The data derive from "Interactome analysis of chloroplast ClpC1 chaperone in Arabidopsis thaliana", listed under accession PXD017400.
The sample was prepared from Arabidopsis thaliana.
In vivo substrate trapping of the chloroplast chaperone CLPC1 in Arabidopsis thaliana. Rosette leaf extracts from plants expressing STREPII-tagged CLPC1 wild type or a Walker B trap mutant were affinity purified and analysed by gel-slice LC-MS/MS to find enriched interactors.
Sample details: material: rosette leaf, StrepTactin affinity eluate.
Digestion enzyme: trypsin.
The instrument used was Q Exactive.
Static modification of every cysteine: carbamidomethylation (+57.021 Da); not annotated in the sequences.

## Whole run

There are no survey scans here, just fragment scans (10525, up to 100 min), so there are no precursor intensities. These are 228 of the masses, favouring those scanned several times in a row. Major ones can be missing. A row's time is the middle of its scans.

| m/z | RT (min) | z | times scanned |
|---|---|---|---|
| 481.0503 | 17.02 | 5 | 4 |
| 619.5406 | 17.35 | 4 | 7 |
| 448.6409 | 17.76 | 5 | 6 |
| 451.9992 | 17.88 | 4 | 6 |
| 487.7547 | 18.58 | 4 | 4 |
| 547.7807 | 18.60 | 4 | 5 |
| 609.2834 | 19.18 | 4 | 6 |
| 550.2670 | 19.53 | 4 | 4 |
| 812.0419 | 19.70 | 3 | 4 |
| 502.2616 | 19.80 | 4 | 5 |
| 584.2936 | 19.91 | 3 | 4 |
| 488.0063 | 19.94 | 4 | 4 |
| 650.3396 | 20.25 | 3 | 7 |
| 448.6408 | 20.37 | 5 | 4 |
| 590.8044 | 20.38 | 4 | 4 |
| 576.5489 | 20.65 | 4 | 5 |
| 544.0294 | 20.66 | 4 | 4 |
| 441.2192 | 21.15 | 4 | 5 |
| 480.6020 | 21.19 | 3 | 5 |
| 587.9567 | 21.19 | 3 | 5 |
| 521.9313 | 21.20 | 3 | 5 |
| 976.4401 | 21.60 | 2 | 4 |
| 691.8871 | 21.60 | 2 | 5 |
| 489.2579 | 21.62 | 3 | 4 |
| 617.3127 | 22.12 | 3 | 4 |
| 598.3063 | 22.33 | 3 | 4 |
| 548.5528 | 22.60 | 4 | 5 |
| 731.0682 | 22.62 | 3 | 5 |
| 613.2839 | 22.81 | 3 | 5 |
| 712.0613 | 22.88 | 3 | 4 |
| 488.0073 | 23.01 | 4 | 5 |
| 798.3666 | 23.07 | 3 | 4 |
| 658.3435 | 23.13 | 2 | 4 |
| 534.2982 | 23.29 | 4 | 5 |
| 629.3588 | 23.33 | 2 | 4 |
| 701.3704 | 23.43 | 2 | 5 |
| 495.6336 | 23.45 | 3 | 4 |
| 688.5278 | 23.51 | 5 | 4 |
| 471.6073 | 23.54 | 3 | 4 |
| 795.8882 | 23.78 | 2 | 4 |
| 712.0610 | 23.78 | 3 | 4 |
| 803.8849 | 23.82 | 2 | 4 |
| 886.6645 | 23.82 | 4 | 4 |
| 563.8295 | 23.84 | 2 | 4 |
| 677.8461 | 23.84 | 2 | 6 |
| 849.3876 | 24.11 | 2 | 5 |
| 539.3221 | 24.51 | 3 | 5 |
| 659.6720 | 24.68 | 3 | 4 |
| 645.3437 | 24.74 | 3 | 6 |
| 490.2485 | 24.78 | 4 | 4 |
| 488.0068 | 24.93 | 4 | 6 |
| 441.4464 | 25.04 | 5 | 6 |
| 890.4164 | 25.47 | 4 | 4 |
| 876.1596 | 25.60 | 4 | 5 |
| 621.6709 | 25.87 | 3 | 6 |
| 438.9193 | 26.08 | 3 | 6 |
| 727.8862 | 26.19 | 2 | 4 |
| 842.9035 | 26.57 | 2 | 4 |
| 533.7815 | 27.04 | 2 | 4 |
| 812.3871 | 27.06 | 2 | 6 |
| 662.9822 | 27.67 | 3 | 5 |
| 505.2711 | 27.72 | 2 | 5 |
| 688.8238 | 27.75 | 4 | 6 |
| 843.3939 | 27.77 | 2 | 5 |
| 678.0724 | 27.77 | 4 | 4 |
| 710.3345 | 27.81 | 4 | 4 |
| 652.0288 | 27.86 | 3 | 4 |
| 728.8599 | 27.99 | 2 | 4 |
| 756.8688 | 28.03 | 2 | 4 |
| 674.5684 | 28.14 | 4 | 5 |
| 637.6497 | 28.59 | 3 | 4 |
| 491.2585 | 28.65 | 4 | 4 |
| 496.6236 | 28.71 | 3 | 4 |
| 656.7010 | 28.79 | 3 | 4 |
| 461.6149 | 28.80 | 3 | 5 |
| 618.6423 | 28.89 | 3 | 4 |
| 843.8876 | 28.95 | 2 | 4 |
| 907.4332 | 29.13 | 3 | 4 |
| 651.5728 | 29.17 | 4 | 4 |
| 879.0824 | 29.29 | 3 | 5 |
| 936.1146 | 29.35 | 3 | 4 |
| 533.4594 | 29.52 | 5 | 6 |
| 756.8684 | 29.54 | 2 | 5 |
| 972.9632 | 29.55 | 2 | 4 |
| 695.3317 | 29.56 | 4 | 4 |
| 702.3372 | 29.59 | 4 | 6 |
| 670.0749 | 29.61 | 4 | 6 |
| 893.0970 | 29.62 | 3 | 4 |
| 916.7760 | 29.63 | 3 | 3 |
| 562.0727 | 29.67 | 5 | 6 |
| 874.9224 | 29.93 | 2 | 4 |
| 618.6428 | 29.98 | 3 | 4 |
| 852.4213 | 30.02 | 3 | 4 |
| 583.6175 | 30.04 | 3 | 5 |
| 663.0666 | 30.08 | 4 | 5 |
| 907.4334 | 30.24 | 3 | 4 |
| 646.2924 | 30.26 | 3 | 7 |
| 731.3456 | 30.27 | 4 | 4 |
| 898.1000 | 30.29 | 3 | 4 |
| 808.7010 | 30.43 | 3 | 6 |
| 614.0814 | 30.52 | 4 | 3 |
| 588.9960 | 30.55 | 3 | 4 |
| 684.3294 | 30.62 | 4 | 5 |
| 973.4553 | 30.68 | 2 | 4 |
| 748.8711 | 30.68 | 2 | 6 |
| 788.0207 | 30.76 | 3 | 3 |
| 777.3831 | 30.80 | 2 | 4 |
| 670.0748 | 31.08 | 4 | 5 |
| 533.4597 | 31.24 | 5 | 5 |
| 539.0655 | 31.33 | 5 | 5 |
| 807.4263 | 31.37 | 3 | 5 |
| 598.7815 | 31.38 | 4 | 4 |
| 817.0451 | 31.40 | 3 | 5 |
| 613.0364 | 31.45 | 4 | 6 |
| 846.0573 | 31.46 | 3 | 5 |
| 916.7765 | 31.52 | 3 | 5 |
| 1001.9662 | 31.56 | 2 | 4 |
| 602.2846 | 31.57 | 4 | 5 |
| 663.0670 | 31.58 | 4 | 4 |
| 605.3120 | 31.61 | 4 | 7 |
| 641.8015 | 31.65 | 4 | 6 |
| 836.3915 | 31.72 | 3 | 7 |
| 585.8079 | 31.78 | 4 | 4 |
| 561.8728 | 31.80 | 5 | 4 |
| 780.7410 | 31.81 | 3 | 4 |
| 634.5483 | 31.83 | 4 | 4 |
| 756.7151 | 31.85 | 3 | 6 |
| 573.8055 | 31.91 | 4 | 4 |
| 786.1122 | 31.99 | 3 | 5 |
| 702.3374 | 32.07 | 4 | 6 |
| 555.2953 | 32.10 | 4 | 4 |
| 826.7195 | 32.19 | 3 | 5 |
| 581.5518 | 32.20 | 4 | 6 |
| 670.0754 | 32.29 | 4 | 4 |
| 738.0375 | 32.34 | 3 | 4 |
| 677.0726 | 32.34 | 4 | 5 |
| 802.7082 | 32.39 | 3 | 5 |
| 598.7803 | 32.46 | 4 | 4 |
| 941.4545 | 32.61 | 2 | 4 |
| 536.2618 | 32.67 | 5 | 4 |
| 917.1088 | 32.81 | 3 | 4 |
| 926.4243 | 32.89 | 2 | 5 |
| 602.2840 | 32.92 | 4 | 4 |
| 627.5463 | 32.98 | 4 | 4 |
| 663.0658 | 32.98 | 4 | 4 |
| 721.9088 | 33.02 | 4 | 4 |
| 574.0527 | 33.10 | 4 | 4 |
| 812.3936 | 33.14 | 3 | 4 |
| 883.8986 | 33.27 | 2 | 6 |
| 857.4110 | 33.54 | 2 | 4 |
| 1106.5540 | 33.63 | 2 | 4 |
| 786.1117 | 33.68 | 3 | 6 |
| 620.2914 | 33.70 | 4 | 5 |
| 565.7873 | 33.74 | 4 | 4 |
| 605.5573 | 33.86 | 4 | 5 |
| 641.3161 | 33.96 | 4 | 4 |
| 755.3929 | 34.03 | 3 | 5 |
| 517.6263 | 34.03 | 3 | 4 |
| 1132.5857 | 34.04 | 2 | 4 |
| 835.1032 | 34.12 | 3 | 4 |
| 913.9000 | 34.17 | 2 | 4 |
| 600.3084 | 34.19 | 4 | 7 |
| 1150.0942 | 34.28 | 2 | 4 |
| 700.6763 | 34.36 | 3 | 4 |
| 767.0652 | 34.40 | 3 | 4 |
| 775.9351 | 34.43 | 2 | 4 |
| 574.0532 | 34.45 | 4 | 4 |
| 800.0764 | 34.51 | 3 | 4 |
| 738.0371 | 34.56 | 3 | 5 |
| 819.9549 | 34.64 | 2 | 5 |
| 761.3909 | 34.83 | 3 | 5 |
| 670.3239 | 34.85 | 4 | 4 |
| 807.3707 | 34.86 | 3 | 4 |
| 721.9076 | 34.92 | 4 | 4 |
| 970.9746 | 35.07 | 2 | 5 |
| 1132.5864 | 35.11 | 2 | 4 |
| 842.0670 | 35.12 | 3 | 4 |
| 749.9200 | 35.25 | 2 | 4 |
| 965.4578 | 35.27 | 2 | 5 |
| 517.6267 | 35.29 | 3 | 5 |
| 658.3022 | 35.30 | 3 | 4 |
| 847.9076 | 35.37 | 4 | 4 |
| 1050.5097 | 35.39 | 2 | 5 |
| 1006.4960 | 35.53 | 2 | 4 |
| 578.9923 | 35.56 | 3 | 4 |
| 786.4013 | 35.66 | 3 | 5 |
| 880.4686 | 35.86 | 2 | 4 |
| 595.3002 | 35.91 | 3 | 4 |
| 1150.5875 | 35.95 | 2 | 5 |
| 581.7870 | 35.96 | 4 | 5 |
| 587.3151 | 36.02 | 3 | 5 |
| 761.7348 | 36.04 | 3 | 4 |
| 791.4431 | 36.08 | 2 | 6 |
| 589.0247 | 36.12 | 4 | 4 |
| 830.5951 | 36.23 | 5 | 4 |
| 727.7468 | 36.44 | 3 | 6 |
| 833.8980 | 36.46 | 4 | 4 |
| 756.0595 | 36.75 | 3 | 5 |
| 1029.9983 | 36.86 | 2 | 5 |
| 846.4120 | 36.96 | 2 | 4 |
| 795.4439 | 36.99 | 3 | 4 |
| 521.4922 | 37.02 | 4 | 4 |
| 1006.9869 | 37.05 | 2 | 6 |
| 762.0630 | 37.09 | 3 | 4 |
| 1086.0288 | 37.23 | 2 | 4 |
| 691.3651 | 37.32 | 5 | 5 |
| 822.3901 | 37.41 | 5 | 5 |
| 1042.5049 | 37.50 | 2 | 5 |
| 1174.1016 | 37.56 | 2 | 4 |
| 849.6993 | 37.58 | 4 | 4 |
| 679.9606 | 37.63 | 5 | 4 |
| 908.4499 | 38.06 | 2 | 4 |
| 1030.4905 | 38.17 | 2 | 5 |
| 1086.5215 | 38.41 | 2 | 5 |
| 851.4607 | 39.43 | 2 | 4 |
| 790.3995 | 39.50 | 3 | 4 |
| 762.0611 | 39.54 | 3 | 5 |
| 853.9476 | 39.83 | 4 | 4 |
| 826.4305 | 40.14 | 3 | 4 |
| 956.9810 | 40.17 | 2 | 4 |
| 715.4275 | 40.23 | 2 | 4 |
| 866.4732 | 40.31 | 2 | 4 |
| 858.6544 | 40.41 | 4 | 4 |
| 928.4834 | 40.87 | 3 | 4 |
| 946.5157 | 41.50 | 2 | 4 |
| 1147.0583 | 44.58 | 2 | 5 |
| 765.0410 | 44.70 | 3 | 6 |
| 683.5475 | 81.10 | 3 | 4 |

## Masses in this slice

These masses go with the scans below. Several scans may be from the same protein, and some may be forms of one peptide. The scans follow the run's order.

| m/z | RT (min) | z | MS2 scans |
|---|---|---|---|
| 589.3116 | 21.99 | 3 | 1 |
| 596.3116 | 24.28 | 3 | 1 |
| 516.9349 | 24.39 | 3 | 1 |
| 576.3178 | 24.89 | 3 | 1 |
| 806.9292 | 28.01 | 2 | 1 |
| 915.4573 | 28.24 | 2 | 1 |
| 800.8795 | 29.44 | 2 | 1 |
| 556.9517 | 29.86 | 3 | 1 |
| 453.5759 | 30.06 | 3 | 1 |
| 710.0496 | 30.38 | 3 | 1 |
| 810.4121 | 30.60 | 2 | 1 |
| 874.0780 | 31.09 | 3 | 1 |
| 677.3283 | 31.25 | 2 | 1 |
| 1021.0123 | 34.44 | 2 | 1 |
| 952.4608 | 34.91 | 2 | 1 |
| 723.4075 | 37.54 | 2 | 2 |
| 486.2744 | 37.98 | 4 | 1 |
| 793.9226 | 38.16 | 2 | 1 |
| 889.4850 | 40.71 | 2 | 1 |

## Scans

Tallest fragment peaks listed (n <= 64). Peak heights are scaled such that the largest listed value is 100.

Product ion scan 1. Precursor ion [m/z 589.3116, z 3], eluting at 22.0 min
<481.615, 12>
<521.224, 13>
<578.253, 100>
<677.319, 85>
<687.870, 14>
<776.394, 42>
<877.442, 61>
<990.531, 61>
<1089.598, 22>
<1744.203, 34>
Proposed peptide: LTGAQKDYIVVGSDSGR
Posterior probability: 0.90
Peaks accounted for: 521.22 is y5, 578.25 is y6, 677.32 is y7, 776.39 is y8, 877.44 is b8, 990.53 is b9, 1089.60 is b10

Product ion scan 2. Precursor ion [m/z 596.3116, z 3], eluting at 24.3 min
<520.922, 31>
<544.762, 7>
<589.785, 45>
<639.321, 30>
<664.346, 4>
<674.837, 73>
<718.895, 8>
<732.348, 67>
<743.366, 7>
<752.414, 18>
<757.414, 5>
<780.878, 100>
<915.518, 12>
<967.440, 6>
Proposed peptide: LLPDAVGTTCGERLER
Posterior probability: 0.90
Peaks accounted for: 520.92 is y14^3, 589.79 is y10^2, 639.32 is y11^2, 674.84 is y12^2, 732.35 is y13^2, 780.88 is y14^2

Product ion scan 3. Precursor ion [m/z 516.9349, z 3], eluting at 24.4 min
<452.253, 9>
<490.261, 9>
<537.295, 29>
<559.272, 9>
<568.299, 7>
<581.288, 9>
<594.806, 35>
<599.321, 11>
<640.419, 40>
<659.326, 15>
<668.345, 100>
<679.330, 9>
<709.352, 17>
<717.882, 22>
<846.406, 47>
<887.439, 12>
Proposed peptide: NVFDKVHQETFGK
Posterior probability: 0.99
Peaks accounted for: 452.25 is y4, 537.30 is y9^2, 581.29 is y5, 594.81 is y10^2, 659.33 is y11-H2O^2, 668.35 is y11^2, 709.35 is y6, 717.88 is y12^2, 846.41 is y7

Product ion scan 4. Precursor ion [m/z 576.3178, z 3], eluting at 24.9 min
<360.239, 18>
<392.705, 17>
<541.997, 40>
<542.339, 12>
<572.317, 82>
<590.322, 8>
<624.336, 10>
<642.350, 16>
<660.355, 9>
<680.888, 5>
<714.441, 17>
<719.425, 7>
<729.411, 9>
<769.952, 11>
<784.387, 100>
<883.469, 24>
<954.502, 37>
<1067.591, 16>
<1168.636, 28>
Proposed peptide: IASSTVTLAVPDPDGKR
Posterior probability: 0.90
Peaks accounted for: 360.24 is y3, 392.71 is y7^2, 572.32 is y5, 642.35 is b7-H2O, 660.36 is b7, 784.39 is y7, 883.47 is y8, 954.50 is y9, 1067.59 is y10, 1168.64 is y11

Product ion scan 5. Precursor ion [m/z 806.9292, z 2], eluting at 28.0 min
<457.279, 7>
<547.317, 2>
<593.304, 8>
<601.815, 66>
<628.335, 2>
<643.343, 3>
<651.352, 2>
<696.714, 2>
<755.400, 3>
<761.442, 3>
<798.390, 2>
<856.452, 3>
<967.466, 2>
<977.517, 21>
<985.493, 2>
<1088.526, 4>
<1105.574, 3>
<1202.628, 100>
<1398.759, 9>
Proposed peptide: DVPVPQSETLVTEAK
Posterior probability: 0.99
Peaks accounted for: 593.30 is y11-NH3^2, 601.82 is y11^2, 651.35 is y12^2, 761.44 is y7, 977.52 is y9, 1105.57 is y10, 1202.63 is y11, 1398.76 is y13

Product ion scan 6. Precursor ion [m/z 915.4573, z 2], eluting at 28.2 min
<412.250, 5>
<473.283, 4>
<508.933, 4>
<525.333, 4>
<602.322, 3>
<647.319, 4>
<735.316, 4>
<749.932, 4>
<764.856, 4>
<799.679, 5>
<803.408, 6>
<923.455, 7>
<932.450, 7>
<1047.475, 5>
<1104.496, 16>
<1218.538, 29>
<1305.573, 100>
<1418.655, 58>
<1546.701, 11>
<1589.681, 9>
Proposed peptide: GLLQISNGDESNENIAR
Posterior probability: 0.99
Peaks accounted for: 412.25 is b4, 473.28 is y4, 525.33 is b5, 602.32 is y5, 764.86 is y14-H2O^2, 803.41 is y7, 932.45 is y8, 1047.48 is y9, 1104.50 is y10, 1218.54 is y11, 1305.57 is y12, 1418.66 is y13, 1546.70 is y14

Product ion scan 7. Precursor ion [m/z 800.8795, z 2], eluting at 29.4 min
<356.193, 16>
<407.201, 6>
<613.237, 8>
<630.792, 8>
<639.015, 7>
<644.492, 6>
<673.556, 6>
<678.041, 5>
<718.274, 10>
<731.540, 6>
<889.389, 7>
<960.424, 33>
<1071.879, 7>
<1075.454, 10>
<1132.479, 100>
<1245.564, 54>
Proposed peptide: VAGQIGDAYLCYDR
Posterior probability: 0.90
Peaks accounted for: 356.19 is b4, 613.24 is y4, 889.39 is y6, 960.42 is y7, 1075.45 is y8, 1132.48 is y9, 1245.56 is y10

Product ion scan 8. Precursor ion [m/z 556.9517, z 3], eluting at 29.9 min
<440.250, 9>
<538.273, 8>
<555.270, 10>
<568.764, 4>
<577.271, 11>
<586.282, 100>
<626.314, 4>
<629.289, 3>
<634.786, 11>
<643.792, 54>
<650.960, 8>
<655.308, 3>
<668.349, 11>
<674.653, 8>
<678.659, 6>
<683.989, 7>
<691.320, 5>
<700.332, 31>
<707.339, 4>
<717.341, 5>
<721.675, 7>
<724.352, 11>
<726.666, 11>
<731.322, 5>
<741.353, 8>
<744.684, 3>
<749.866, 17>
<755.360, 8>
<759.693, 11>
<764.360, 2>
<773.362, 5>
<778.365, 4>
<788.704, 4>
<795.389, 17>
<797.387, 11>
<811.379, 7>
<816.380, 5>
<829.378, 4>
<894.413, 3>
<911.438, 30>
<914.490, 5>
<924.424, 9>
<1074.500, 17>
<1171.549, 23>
Proposed peptide: GLVIDPYNELDHQR
Posterior probability: 0.99
Peaks accounted for: 555.27 is y4, 577.27 is y9-H2O^2, 586.28 is y9^2, 634.79 is y10-H2O^2, 643.79 is y10^2, 668.35 is y5, 691.32 is y11-H2O^2, 700.33 is y11^2, 741.35 is y12-NH3^2, 749.87 is y12^2, 797.39 is y6, 894.41 is y7-NH3, 911.44 is y7, 1074.50 is y8, 1171.55 is y9

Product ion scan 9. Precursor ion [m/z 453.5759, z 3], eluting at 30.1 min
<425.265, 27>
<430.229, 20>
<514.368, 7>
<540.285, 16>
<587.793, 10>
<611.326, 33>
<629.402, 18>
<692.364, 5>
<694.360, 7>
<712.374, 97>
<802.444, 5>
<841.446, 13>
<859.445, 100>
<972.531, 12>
Proposed peptide: ALDSLFTADHIR
Posterior probability: 0.99
Peaks accounted for: 425.27 is y3, 430.23 is y7^2, 540.29 is y4, 587.79 is y10^2, 611.33 is y5, 694.36 is y6-H2O, 712.37 is y6, 841.45 is y7-H2O, 859.45 is y7, 972.53 is y8

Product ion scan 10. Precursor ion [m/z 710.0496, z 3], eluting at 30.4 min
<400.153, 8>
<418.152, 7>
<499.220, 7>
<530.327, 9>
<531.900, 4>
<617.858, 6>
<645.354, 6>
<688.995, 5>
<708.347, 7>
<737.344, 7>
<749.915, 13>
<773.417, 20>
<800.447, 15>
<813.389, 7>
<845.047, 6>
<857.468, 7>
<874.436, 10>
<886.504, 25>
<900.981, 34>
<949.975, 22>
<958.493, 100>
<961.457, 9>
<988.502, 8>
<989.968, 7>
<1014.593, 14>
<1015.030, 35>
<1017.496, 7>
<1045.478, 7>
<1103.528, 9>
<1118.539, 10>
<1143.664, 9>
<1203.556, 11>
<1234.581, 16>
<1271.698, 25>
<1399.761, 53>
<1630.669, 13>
Proposed peptide: VLDSNTVQEQKLQDEILR
Posterior probability: 0.99
Peaks accounted for: 530.33 is y4, 645.35 is y5, 749.92 is y12^2, 773.42 is y6, 800.45 is y13^2, 857.47 is y14^2, 886.50 is y7, 900.98 is y15^2, 949.98 is y16-NH3^2, 958.49 is y16^2, 1014.59 is y8, 1015.03 is y17^2, 1271.70 is y10, 1399.76 is y11

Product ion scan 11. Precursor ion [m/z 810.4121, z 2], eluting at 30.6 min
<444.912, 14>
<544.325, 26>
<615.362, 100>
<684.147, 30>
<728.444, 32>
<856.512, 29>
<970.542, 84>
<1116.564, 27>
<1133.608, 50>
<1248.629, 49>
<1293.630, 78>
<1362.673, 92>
Proposed peptide: GSINDYNQIAQQLR
Posterior probability: 0.99
Peaks accounted for: 544.33 is y4, 615.36 is y5, 728.44 is y6, 856.51 is y7, 970.54 is y8, 1116.56 is y9-NH3, 1133.61 is y9, 1248.63 is y10, 1362.67 is y11

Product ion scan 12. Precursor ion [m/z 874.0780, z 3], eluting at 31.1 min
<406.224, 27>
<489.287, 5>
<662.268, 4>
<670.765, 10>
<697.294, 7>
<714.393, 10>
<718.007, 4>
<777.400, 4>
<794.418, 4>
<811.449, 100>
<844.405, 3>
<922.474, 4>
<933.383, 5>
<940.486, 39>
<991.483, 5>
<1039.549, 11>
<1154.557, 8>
Proposed peptide: GIAPQYFSEEDENTVEPPQSVQR
Posterior probability: 0.90
Peaks accounted for: 406.22 is y7^2, 489.29 is y4, 714.39 is y6, 777.40 is b7, 794.42 is y7-NH3, 811.45 is y7, 922.47 is y8-H2O, 940.49 is y8, 1039.55 is y9

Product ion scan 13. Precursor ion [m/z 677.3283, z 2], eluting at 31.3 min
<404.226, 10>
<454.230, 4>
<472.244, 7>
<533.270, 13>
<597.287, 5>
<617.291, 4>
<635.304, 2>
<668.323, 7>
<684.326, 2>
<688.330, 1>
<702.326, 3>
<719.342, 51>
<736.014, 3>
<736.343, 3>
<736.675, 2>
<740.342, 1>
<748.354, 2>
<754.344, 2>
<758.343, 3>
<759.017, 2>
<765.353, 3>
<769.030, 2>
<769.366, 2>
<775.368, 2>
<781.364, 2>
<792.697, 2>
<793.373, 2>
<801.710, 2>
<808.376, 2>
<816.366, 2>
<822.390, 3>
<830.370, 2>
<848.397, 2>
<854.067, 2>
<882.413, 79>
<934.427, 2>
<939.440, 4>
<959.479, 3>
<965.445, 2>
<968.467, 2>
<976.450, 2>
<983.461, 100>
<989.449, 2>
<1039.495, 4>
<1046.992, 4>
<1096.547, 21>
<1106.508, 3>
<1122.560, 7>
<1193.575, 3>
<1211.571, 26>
Proposed peptide: AADLTYWESAAR
Posterior probability: 0.99
Peaks accounted for: 404.23 is y4, 454.23 is b5-H2O, 472.24 is b5, 533.27 is y5, 597.29 is y10-H2O^2, 617.29 is b6-H2O, 635.30 is b6, 668.32 is precursor-H2O^2, 702.33 is y6-NH3, 719.34 is y6, 882.41 is y7, 965.45 is y8-H2O, 983.46 is y8, 1096.55 is y9, 1193.58 is y10-H2O, 1211.57 is y10

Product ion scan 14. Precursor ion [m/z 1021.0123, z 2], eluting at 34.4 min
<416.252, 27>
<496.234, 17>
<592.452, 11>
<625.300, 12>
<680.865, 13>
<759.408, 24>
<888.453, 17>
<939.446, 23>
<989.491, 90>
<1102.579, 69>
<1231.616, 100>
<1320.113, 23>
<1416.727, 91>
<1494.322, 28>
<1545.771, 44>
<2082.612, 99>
Proposed peptide: [Gln->pyro-Glu]-QLAAEEGKEITEEVDIQR
Posterior probability: 0.90
Peaks accounted for: 496.23 is b5, 759.41 is y6, 888.45 is y7, 939.45 is b9, 989.49 is y8, 1102.58 is y9, 1231.62 is y10, 1416.73 is y12, 1545.77 is y13

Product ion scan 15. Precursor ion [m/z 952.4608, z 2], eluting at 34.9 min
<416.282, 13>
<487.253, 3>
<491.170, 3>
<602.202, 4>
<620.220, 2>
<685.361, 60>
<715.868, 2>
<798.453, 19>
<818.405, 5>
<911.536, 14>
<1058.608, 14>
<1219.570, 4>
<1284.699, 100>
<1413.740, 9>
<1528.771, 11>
Proposed peptide: NSSSDEPEFLLPGDGIAR
Posterior probability: 0.90
Peaks accounted for: 491.17 is b5, 602.20 is b6-H2O, 620.22 is b6, 685.36 is y7, 798.45 is y8, 911.54 is y9, 1058.61 is y10, 1219.57 is b11, 1284.70 is y12, 1413.74 is y13, 1528.77 is y14

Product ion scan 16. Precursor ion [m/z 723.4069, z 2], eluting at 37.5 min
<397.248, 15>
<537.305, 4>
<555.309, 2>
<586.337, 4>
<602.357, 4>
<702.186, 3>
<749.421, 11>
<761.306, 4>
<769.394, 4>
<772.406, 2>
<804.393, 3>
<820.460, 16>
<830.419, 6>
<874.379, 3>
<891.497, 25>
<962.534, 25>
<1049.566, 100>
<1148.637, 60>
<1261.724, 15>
Proposed peptide: SPIVSAAAFENLVK
Posterior probability: 0.99
Peaks accounted for: 397.25 is b4, 537.31 is b6-H2O, 602.36 is y5, 749.42 is y6, 820.46 is y7, 891.50 is y8, 962.53 is y9, 1049.57 is y10, 1148.64 is y11, 1261.72 is y12

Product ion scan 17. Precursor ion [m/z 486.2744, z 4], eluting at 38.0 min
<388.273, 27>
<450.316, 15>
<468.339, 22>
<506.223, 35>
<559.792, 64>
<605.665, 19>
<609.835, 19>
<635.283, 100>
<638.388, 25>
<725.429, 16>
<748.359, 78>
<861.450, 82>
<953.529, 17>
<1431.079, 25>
Proposed peptide: ARYDEIIKEVSSYLKK
Posterior probability: 0.90
Peaks accounted for: 559.79 is b9^2, 635.28 is b5, 638.39 is y5, 725.43 is y6, 748.36 is b6, 861.45 is b7, 953.53 is y8

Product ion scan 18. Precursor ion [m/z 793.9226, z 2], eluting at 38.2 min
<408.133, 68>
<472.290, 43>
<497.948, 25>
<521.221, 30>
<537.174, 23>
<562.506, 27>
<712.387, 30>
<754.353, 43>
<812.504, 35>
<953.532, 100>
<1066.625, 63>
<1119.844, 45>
Proposed peptide: YDEIIKEVSSYLK
Posterior probability: 0.90
Peaks accounted for: 408.13 is b3, 521.22 is b4, 712.39 is y12^2, 953.53 is y8, 1066.63 is y9

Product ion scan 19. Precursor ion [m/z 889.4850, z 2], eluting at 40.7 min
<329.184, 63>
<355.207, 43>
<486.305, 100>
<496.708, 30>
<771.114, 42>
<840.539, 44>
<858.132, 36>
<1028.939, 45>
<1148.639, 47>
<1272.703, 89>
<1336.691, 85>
Proposed peptide: SQLLSFM[Oxidation]DQLIPTIR
Posterior probability: 0.90
Peaks accounted for: 329.18 is b3, 486.31 is y4, 840.54 is y7, 1272.70 is y11-CH4SO, 1336.69 is y11

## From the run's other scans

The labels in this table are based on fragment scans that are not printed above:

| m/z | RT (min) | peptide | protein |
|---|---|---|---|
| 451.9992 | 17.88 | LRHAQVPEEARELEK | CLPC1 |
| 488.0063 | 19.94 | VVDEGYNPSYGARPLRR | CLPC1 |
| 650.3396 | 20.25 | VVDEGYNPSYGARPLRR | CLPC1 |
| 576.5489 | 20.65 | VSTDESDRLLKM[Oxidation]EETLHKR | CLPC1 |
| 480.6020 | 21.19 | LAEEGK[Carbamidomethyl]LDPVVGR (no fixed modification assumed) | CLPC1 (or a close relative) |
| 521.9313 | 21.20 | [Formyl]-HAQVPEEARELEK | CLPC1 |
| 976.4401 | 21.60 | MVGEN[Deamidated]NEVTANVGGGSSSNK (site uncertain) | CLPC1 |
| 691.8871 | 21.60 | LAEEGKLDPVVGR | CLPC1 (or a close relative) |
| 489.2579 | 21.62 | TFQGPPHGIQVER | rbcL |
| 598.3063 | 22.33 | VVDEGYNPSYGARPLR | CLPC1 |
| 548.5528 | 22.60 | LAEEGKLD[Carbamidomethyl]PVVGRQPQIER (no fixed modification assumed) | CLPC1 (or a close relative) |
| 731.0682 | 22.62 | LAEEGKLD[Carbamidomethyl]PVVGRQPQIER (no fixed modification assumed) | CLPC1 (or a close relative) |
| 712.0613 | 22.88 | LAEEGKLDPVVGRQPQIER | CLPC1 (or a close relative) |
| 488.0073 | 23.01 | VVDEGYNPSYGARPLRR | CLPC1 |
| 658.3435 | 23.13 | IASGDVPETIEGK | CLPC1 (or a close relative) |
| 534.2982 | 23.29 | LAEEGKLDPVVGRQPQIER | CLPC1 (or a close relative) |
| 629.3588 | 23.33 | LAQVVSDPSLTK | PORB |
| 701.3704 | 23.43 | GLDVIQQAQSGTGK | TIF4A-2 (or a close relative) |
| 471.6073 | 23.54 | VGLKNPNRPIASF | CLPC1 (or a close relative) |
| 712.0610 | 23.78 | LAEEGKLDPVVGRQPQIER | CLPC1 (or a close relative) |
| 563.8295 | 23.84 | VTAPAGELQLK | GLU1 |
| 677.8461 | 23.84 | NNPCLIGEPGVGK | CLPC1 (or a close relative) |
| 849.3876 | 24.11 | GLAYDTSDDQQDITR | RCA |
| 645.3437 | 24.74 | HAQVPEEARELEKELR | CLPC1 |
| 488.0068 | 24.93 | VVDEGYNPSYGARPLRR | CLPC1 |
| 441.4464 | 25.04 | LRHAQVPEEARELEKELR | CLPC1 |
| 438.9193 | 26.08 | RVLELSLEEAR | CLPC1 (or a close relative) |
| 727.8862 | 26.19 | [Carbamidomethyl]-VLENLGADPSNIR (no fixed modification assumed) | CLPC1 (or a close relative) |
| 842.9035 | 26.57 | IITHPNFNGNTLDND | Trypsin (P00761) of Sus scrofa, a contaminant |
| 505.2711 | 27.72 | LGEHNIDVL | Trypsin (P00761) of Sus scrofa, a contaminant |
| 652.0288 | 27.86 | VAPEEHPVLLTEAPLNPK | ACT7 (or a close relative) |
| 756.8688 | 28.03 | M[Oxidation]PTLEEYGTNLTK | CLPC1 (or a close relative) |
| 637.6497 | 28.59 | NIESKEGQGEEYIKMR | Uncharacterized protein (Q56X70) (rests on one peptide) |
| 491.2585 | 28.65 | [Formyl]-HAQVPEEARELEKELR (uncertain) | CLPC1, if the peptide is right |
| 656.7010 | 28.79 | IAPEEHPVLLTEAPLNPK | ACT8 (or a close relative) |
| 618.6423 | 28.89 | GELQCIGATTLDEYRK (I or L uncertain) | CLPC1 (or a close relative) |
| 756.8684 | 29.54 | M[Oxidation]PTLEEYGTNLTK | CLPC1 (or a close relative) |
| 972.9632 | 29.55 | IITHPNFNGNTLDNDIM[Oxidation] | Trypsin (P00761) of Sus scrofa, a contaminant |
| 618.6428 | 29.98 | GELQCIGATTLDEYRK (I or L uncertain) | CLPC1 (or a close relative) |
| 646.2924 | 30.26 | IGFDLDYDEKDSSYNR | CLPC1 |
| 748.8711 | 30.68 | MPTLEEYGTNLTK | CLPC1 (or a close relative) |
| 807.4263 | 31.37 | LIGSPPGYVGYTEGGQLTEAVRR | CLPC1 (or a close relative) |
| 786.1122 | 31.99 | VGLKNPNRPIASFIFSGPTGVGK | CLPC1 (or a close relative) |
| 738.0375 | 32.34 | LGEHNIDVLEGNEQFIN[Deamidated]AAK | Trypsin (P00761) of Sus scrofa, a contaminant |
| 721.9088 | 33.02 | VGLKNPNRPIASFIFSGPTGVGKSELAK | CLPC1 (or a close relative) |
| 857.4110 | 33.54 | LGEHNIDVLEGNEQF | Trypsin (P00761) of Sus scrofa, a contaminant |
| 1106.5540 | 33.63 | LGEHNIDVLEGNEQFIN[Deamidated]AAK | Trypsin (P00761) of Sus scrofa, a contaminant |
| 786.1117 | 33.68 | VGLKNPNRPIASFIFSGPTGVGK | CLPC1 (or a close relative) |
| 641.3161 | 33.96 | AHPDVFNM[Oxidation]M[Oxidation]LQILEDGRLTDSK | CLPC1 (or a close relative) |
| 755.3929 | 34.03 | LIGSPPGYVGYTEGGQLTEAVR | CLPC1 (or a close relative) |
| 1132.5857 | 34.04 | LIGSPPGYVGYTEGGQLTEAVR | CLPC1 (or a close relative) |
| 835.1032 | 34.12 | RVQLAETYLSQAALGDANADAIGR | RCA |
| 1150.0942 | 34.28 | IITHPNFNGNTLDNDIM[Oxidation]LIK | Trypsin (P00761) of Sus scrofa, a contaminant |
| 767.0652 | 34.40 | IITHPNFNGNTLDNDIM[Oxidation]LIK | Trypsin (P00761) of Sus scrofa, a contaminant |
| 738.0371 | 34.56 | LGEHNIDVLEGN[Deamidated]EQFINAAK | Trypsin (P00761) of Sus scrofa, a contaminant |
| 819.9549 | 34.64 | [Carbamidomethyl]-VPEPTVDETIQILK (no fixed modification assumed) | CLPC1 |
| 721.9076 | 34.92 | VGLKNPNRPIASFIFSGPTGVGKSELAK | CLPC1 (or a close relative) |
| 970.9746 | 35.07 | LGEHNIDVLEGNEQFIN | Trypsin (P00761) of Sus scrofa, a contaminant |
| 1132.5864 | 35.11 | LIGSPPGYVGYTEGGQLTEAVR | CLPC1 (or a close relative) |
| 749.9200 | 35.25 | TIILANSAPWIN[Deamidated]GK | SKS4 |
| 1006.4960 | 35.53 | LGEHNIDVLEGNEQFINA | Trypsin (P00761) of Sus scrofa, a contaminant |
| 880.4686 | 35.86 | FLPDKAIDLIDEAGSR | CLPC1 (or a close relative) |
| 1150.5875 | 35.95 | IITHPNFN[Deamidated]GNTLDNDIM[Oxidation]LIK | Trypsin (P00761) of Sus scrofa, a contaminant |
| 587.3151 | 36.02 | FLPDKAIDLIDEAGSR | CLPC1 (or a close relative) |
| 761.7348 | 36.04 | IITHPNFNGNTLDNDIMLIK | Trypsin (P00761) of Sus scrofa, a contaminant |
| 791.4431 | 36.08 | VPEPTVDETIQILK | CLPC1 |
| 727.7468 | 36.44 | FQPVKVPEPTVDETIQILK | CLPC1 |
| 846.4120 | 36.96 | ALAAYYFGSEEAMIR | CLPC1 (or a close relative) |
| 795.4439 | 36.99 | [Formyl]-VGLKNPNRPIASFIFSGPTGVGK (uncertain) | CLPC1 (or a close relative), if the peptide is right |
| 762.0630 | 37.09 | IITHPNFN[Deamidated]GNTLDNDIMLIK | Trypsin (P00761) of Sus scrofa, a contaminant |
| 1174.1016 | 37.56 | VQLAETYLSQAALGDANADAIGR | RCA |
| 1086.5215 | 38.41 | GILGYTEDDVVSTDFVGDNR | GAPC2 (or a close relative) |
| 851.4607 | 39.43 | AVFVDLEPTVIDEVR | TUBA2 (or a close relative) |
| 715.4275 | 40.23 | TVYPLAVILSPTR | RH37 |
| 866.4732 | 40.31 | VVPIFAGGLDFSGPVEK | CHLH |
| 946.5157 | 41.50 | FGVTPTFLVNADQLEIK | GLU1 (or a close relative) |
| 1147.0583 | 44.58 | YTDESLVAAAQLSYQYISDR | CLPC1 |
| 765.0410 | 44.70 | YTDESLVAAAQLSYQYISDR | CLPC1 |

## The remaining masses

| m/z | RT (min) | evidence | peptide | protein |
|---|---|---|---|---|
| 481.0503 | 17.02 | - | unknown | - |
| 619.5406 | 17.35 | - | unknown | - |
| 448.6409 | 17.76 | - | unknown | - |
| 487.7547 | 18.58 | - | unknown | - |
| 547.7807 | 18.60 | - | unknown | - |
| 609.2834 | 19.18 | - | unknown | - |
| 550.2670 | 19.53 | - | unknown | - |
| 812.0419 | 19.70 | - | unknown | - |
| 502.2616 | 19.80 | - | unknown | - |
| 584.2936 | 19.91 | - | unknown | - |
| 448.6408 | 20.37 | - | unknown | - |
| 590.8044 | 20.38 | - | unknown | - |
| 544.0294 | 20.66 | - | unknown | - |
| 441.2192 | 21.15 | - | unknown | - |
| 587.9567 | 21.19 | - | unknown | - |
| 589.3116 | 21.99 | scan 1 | LTGAQKDYIVVGSDSGR | SAP130A |
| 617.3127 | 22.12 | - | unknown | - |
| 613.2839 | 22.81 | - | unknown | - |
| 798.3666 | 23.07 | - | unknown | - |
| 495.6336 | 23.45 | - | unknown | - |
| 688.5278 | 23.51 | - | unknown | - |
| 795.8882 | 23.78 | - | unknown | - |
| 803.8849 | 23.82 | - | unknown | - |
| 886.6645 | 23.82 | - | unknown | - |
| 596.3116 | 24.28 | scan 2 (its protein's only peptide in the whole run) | LLPDAVGTTCGERLER | SUS1 (rests on one peptide) |
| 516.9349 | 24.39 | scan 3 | NVFDKVHQETFGK | SAP130A |
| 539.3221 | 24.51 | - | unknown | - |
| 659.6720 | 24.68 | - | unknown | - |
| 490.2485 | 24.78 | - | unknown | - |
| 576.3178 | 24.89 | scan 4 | IASSTVTLAVPDPDGKR | FKGP |
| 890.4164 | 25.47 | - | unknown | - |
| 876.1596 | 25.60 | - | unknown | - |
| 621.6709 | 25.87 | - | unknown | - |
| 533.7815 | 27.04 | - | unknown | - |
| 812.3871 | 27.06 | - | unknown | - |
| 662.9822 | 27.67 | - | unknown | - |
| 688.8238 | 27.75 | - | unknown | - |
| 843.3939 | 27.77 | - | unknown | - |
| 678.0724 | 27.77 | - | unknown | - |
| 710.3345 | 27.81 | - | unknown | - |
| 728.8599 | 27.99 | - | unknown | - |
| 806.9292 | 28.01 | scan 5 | DVPVPQSETLVTEAK | Similarity to heat shock protein (Q9FND5) |
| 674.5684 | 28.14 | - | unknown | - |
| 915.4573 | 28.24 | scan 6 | GLLQISNGDESNENIAR | FKGP |
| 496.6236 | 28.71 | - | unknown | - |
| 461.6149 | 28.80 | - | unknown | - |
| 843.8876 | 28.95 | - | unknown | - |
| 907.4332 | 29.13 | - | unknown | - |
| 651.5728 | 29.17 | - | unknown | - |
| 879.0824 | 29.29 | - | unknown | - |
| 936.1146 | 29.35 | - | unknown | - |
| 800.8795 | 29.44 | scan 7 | VAGQIGDAYLCYDR | At1g30680 |
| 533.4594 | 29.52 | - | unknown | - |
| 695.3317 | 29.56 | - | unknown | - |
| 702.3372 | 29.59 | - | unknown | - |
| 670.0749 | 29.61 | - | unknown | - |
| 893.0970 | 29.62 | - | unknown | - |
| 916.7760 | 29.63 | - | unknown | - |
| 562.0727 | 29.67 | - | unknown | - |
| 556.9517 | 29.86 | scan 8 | GLVIDPYNELDHQR | At1g30680 |
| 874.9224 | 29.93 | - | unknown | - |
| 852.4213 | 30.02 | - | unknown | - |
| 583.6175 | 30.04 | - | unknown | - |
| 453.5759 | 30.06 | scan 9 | ALDSLFTADHIR | CSI1 |
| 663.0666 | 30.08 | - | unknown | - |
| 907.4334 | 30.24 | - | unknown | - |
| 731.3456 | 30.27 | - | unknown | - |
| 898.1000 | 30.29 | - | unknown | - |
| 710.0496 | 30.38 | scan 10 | VLDSNTVQEQKLQDEILR | SMC3 |
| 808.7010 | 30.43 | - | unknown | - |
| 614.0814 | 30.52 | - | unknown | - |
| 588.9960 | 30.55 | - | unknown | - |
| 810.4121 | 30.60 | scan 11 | GSINDYNQIAQQLR | RSH1 |
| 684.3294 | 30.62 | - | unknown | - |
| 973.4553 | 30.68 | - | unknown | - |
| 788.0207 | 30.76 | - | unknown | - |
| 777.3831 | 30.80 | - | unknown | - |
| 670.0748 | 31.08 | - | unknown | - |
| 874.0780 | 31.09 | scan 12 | GIAPQYFSEEDENTVEPPQSVQR | Uncharacterized protein (A0A5S9WZ03) |
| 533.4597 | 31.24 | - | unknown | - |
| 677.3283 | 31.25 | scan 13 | AADLTYWESAAR | UGD4 (or a close relative) |
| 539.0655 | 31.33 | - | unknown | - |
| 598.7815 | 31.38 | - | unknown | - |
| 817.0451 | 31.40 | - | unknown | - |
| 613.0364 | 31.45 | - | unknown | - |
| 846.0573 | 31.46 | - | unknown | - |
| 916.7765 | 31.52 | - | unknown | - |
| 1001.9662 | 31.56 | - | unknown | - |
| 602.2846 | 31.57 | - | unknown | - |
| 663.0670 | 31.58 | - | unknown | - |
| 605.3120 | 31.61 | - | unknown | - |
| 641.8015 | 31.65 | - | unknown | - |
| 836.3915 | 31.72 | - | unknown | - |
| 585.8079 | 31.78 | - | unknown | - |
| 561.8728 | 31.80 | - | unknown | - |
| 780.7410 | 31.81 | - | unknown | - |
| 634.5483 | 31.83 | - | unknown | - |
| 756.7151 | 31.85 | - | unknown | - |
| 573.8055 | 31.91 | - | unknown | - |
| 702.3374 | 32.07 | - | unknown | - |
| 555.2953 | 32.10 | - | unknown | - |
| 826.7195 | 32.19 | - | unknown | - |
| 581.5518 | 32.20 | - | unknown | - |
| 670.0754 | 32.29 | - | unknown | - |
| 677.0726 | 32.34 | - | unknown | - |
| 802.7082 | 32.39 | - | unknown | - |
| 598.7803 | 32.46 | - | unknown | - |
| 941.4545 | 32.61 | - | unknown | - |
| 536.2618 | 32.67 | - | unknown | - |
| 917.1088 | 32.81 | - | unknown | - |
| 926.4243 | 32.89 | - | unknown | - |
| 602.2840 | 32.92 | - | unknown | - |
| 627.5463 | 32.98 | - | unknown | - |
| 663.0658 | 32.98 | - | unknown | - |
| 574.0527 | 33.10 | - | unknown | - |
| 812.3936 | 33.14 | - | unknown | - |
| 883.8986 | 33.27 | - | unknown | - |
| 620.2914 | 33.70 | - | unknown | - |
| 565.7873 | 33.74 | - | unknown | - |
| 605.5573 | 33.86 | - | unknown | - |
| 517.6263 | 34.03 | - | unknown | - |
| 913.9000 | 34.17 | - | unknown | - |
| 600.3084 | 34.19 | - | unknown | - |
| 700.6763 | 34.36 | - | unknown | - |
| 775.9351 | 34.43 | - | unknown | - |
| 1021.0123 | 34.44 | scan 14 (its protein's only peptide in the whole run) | [Gln->pyro-Glu]-QLAAEEGKEITEEVDIQR | Haloacid dehalogenase-like hydrolase (HAD) superfamily protein (F4J511) (rests on one peptide) |
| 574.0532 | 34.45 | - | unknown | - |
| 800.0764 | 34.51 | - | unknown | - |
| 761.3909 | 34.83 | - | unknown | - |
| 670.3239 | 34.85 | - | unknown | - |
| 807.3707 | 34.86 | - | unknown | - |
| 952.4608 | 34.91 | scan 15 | NSSSDEPEFLLPGDGIAR | RSH1 |
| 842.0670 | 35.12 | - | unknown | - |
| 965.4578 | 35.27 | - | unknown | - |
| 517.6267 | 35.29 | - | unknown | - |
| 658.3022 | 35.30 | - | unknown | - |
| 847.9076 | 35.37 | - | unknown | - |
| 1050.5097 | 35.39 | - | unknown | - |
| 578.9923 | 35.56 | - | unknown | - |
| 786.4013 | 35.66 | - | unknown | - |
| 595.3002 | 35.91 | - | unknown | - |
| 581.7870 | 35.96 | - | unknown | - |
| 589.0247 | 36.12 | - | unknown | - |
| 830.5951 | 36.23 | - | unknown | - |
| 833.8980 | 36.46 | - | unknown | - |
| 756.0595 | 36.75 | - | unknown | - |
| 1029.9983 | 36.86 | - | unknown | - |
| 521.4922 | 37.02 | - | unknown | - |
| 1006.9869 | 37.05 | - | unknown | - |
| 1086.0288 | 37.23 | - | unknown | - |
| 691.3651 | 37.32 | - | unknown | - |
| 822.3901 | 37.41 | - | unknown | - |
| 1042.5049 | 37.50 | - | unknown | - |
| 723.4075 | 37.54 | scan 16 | SPIVSAAAFENLVK | ILA |
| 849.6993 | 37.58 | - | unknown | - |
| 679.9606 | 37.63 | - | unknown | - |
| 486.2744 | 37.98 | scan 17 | ARYDEIIKEVSSYLKK | A1 |
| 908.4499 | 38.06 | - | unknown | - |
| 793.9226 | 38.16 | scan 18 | YDEIIKEVSSYLK | A1 |
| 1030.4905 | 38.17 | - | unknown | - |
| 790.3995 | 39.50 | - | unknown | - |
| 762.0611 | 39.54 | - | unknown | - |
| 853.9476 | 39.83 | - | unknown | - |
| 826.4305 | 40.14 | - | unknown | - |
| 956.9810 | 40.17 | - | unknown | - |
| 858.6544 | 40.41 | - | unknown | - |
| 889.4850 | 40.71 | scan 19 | SQLLSFM[Oxidation]DQLIPTIR | ILA |
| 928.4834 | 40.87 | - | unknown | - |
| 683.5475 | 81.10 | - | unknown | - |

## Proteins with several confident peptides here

- Scans 1 and 3: 2 peptides of Spliceosome-associated protein 130 A (SAP130A, P0DKL4). These scans cover residues 69-85 and 96-108 of its 1214 residues.
- Scans 4 and 6: 2 peptides of Bifunctional fucokinase/GDP-fucose pyrophosphorylase (FKGP, Q9LNJ9). These scans cover residues 63-79 and 844-860 of its 1055 residues.
- Scans 7 and 8: 2 peptides of Twinkle homolog protein, chloroplastic/mitochondrial (At1g30680, B5X582). These scans cover residues 569-582 and 673-686 of its 709 residues.
- Scans 11 and 15: 2 peptides of Putative GTP diphosphokinase RSH1, chloroplastic (RSH1, F4JHA2). These scans cover residues 393-406 and 743-760 of its 884 residues.
- Scans 16 and 19: 2 peptides of Protein ILITYHIA (ILA, F4I893). These scans cover residues 1001-1014 and 2025-2039 of its 2696 residues.
- Scans 17 and 18: 2 peptides of Elongation factor 1-alpha 1 (A1, P0DH99). These scans cover residues 165-180 of its 449 residues.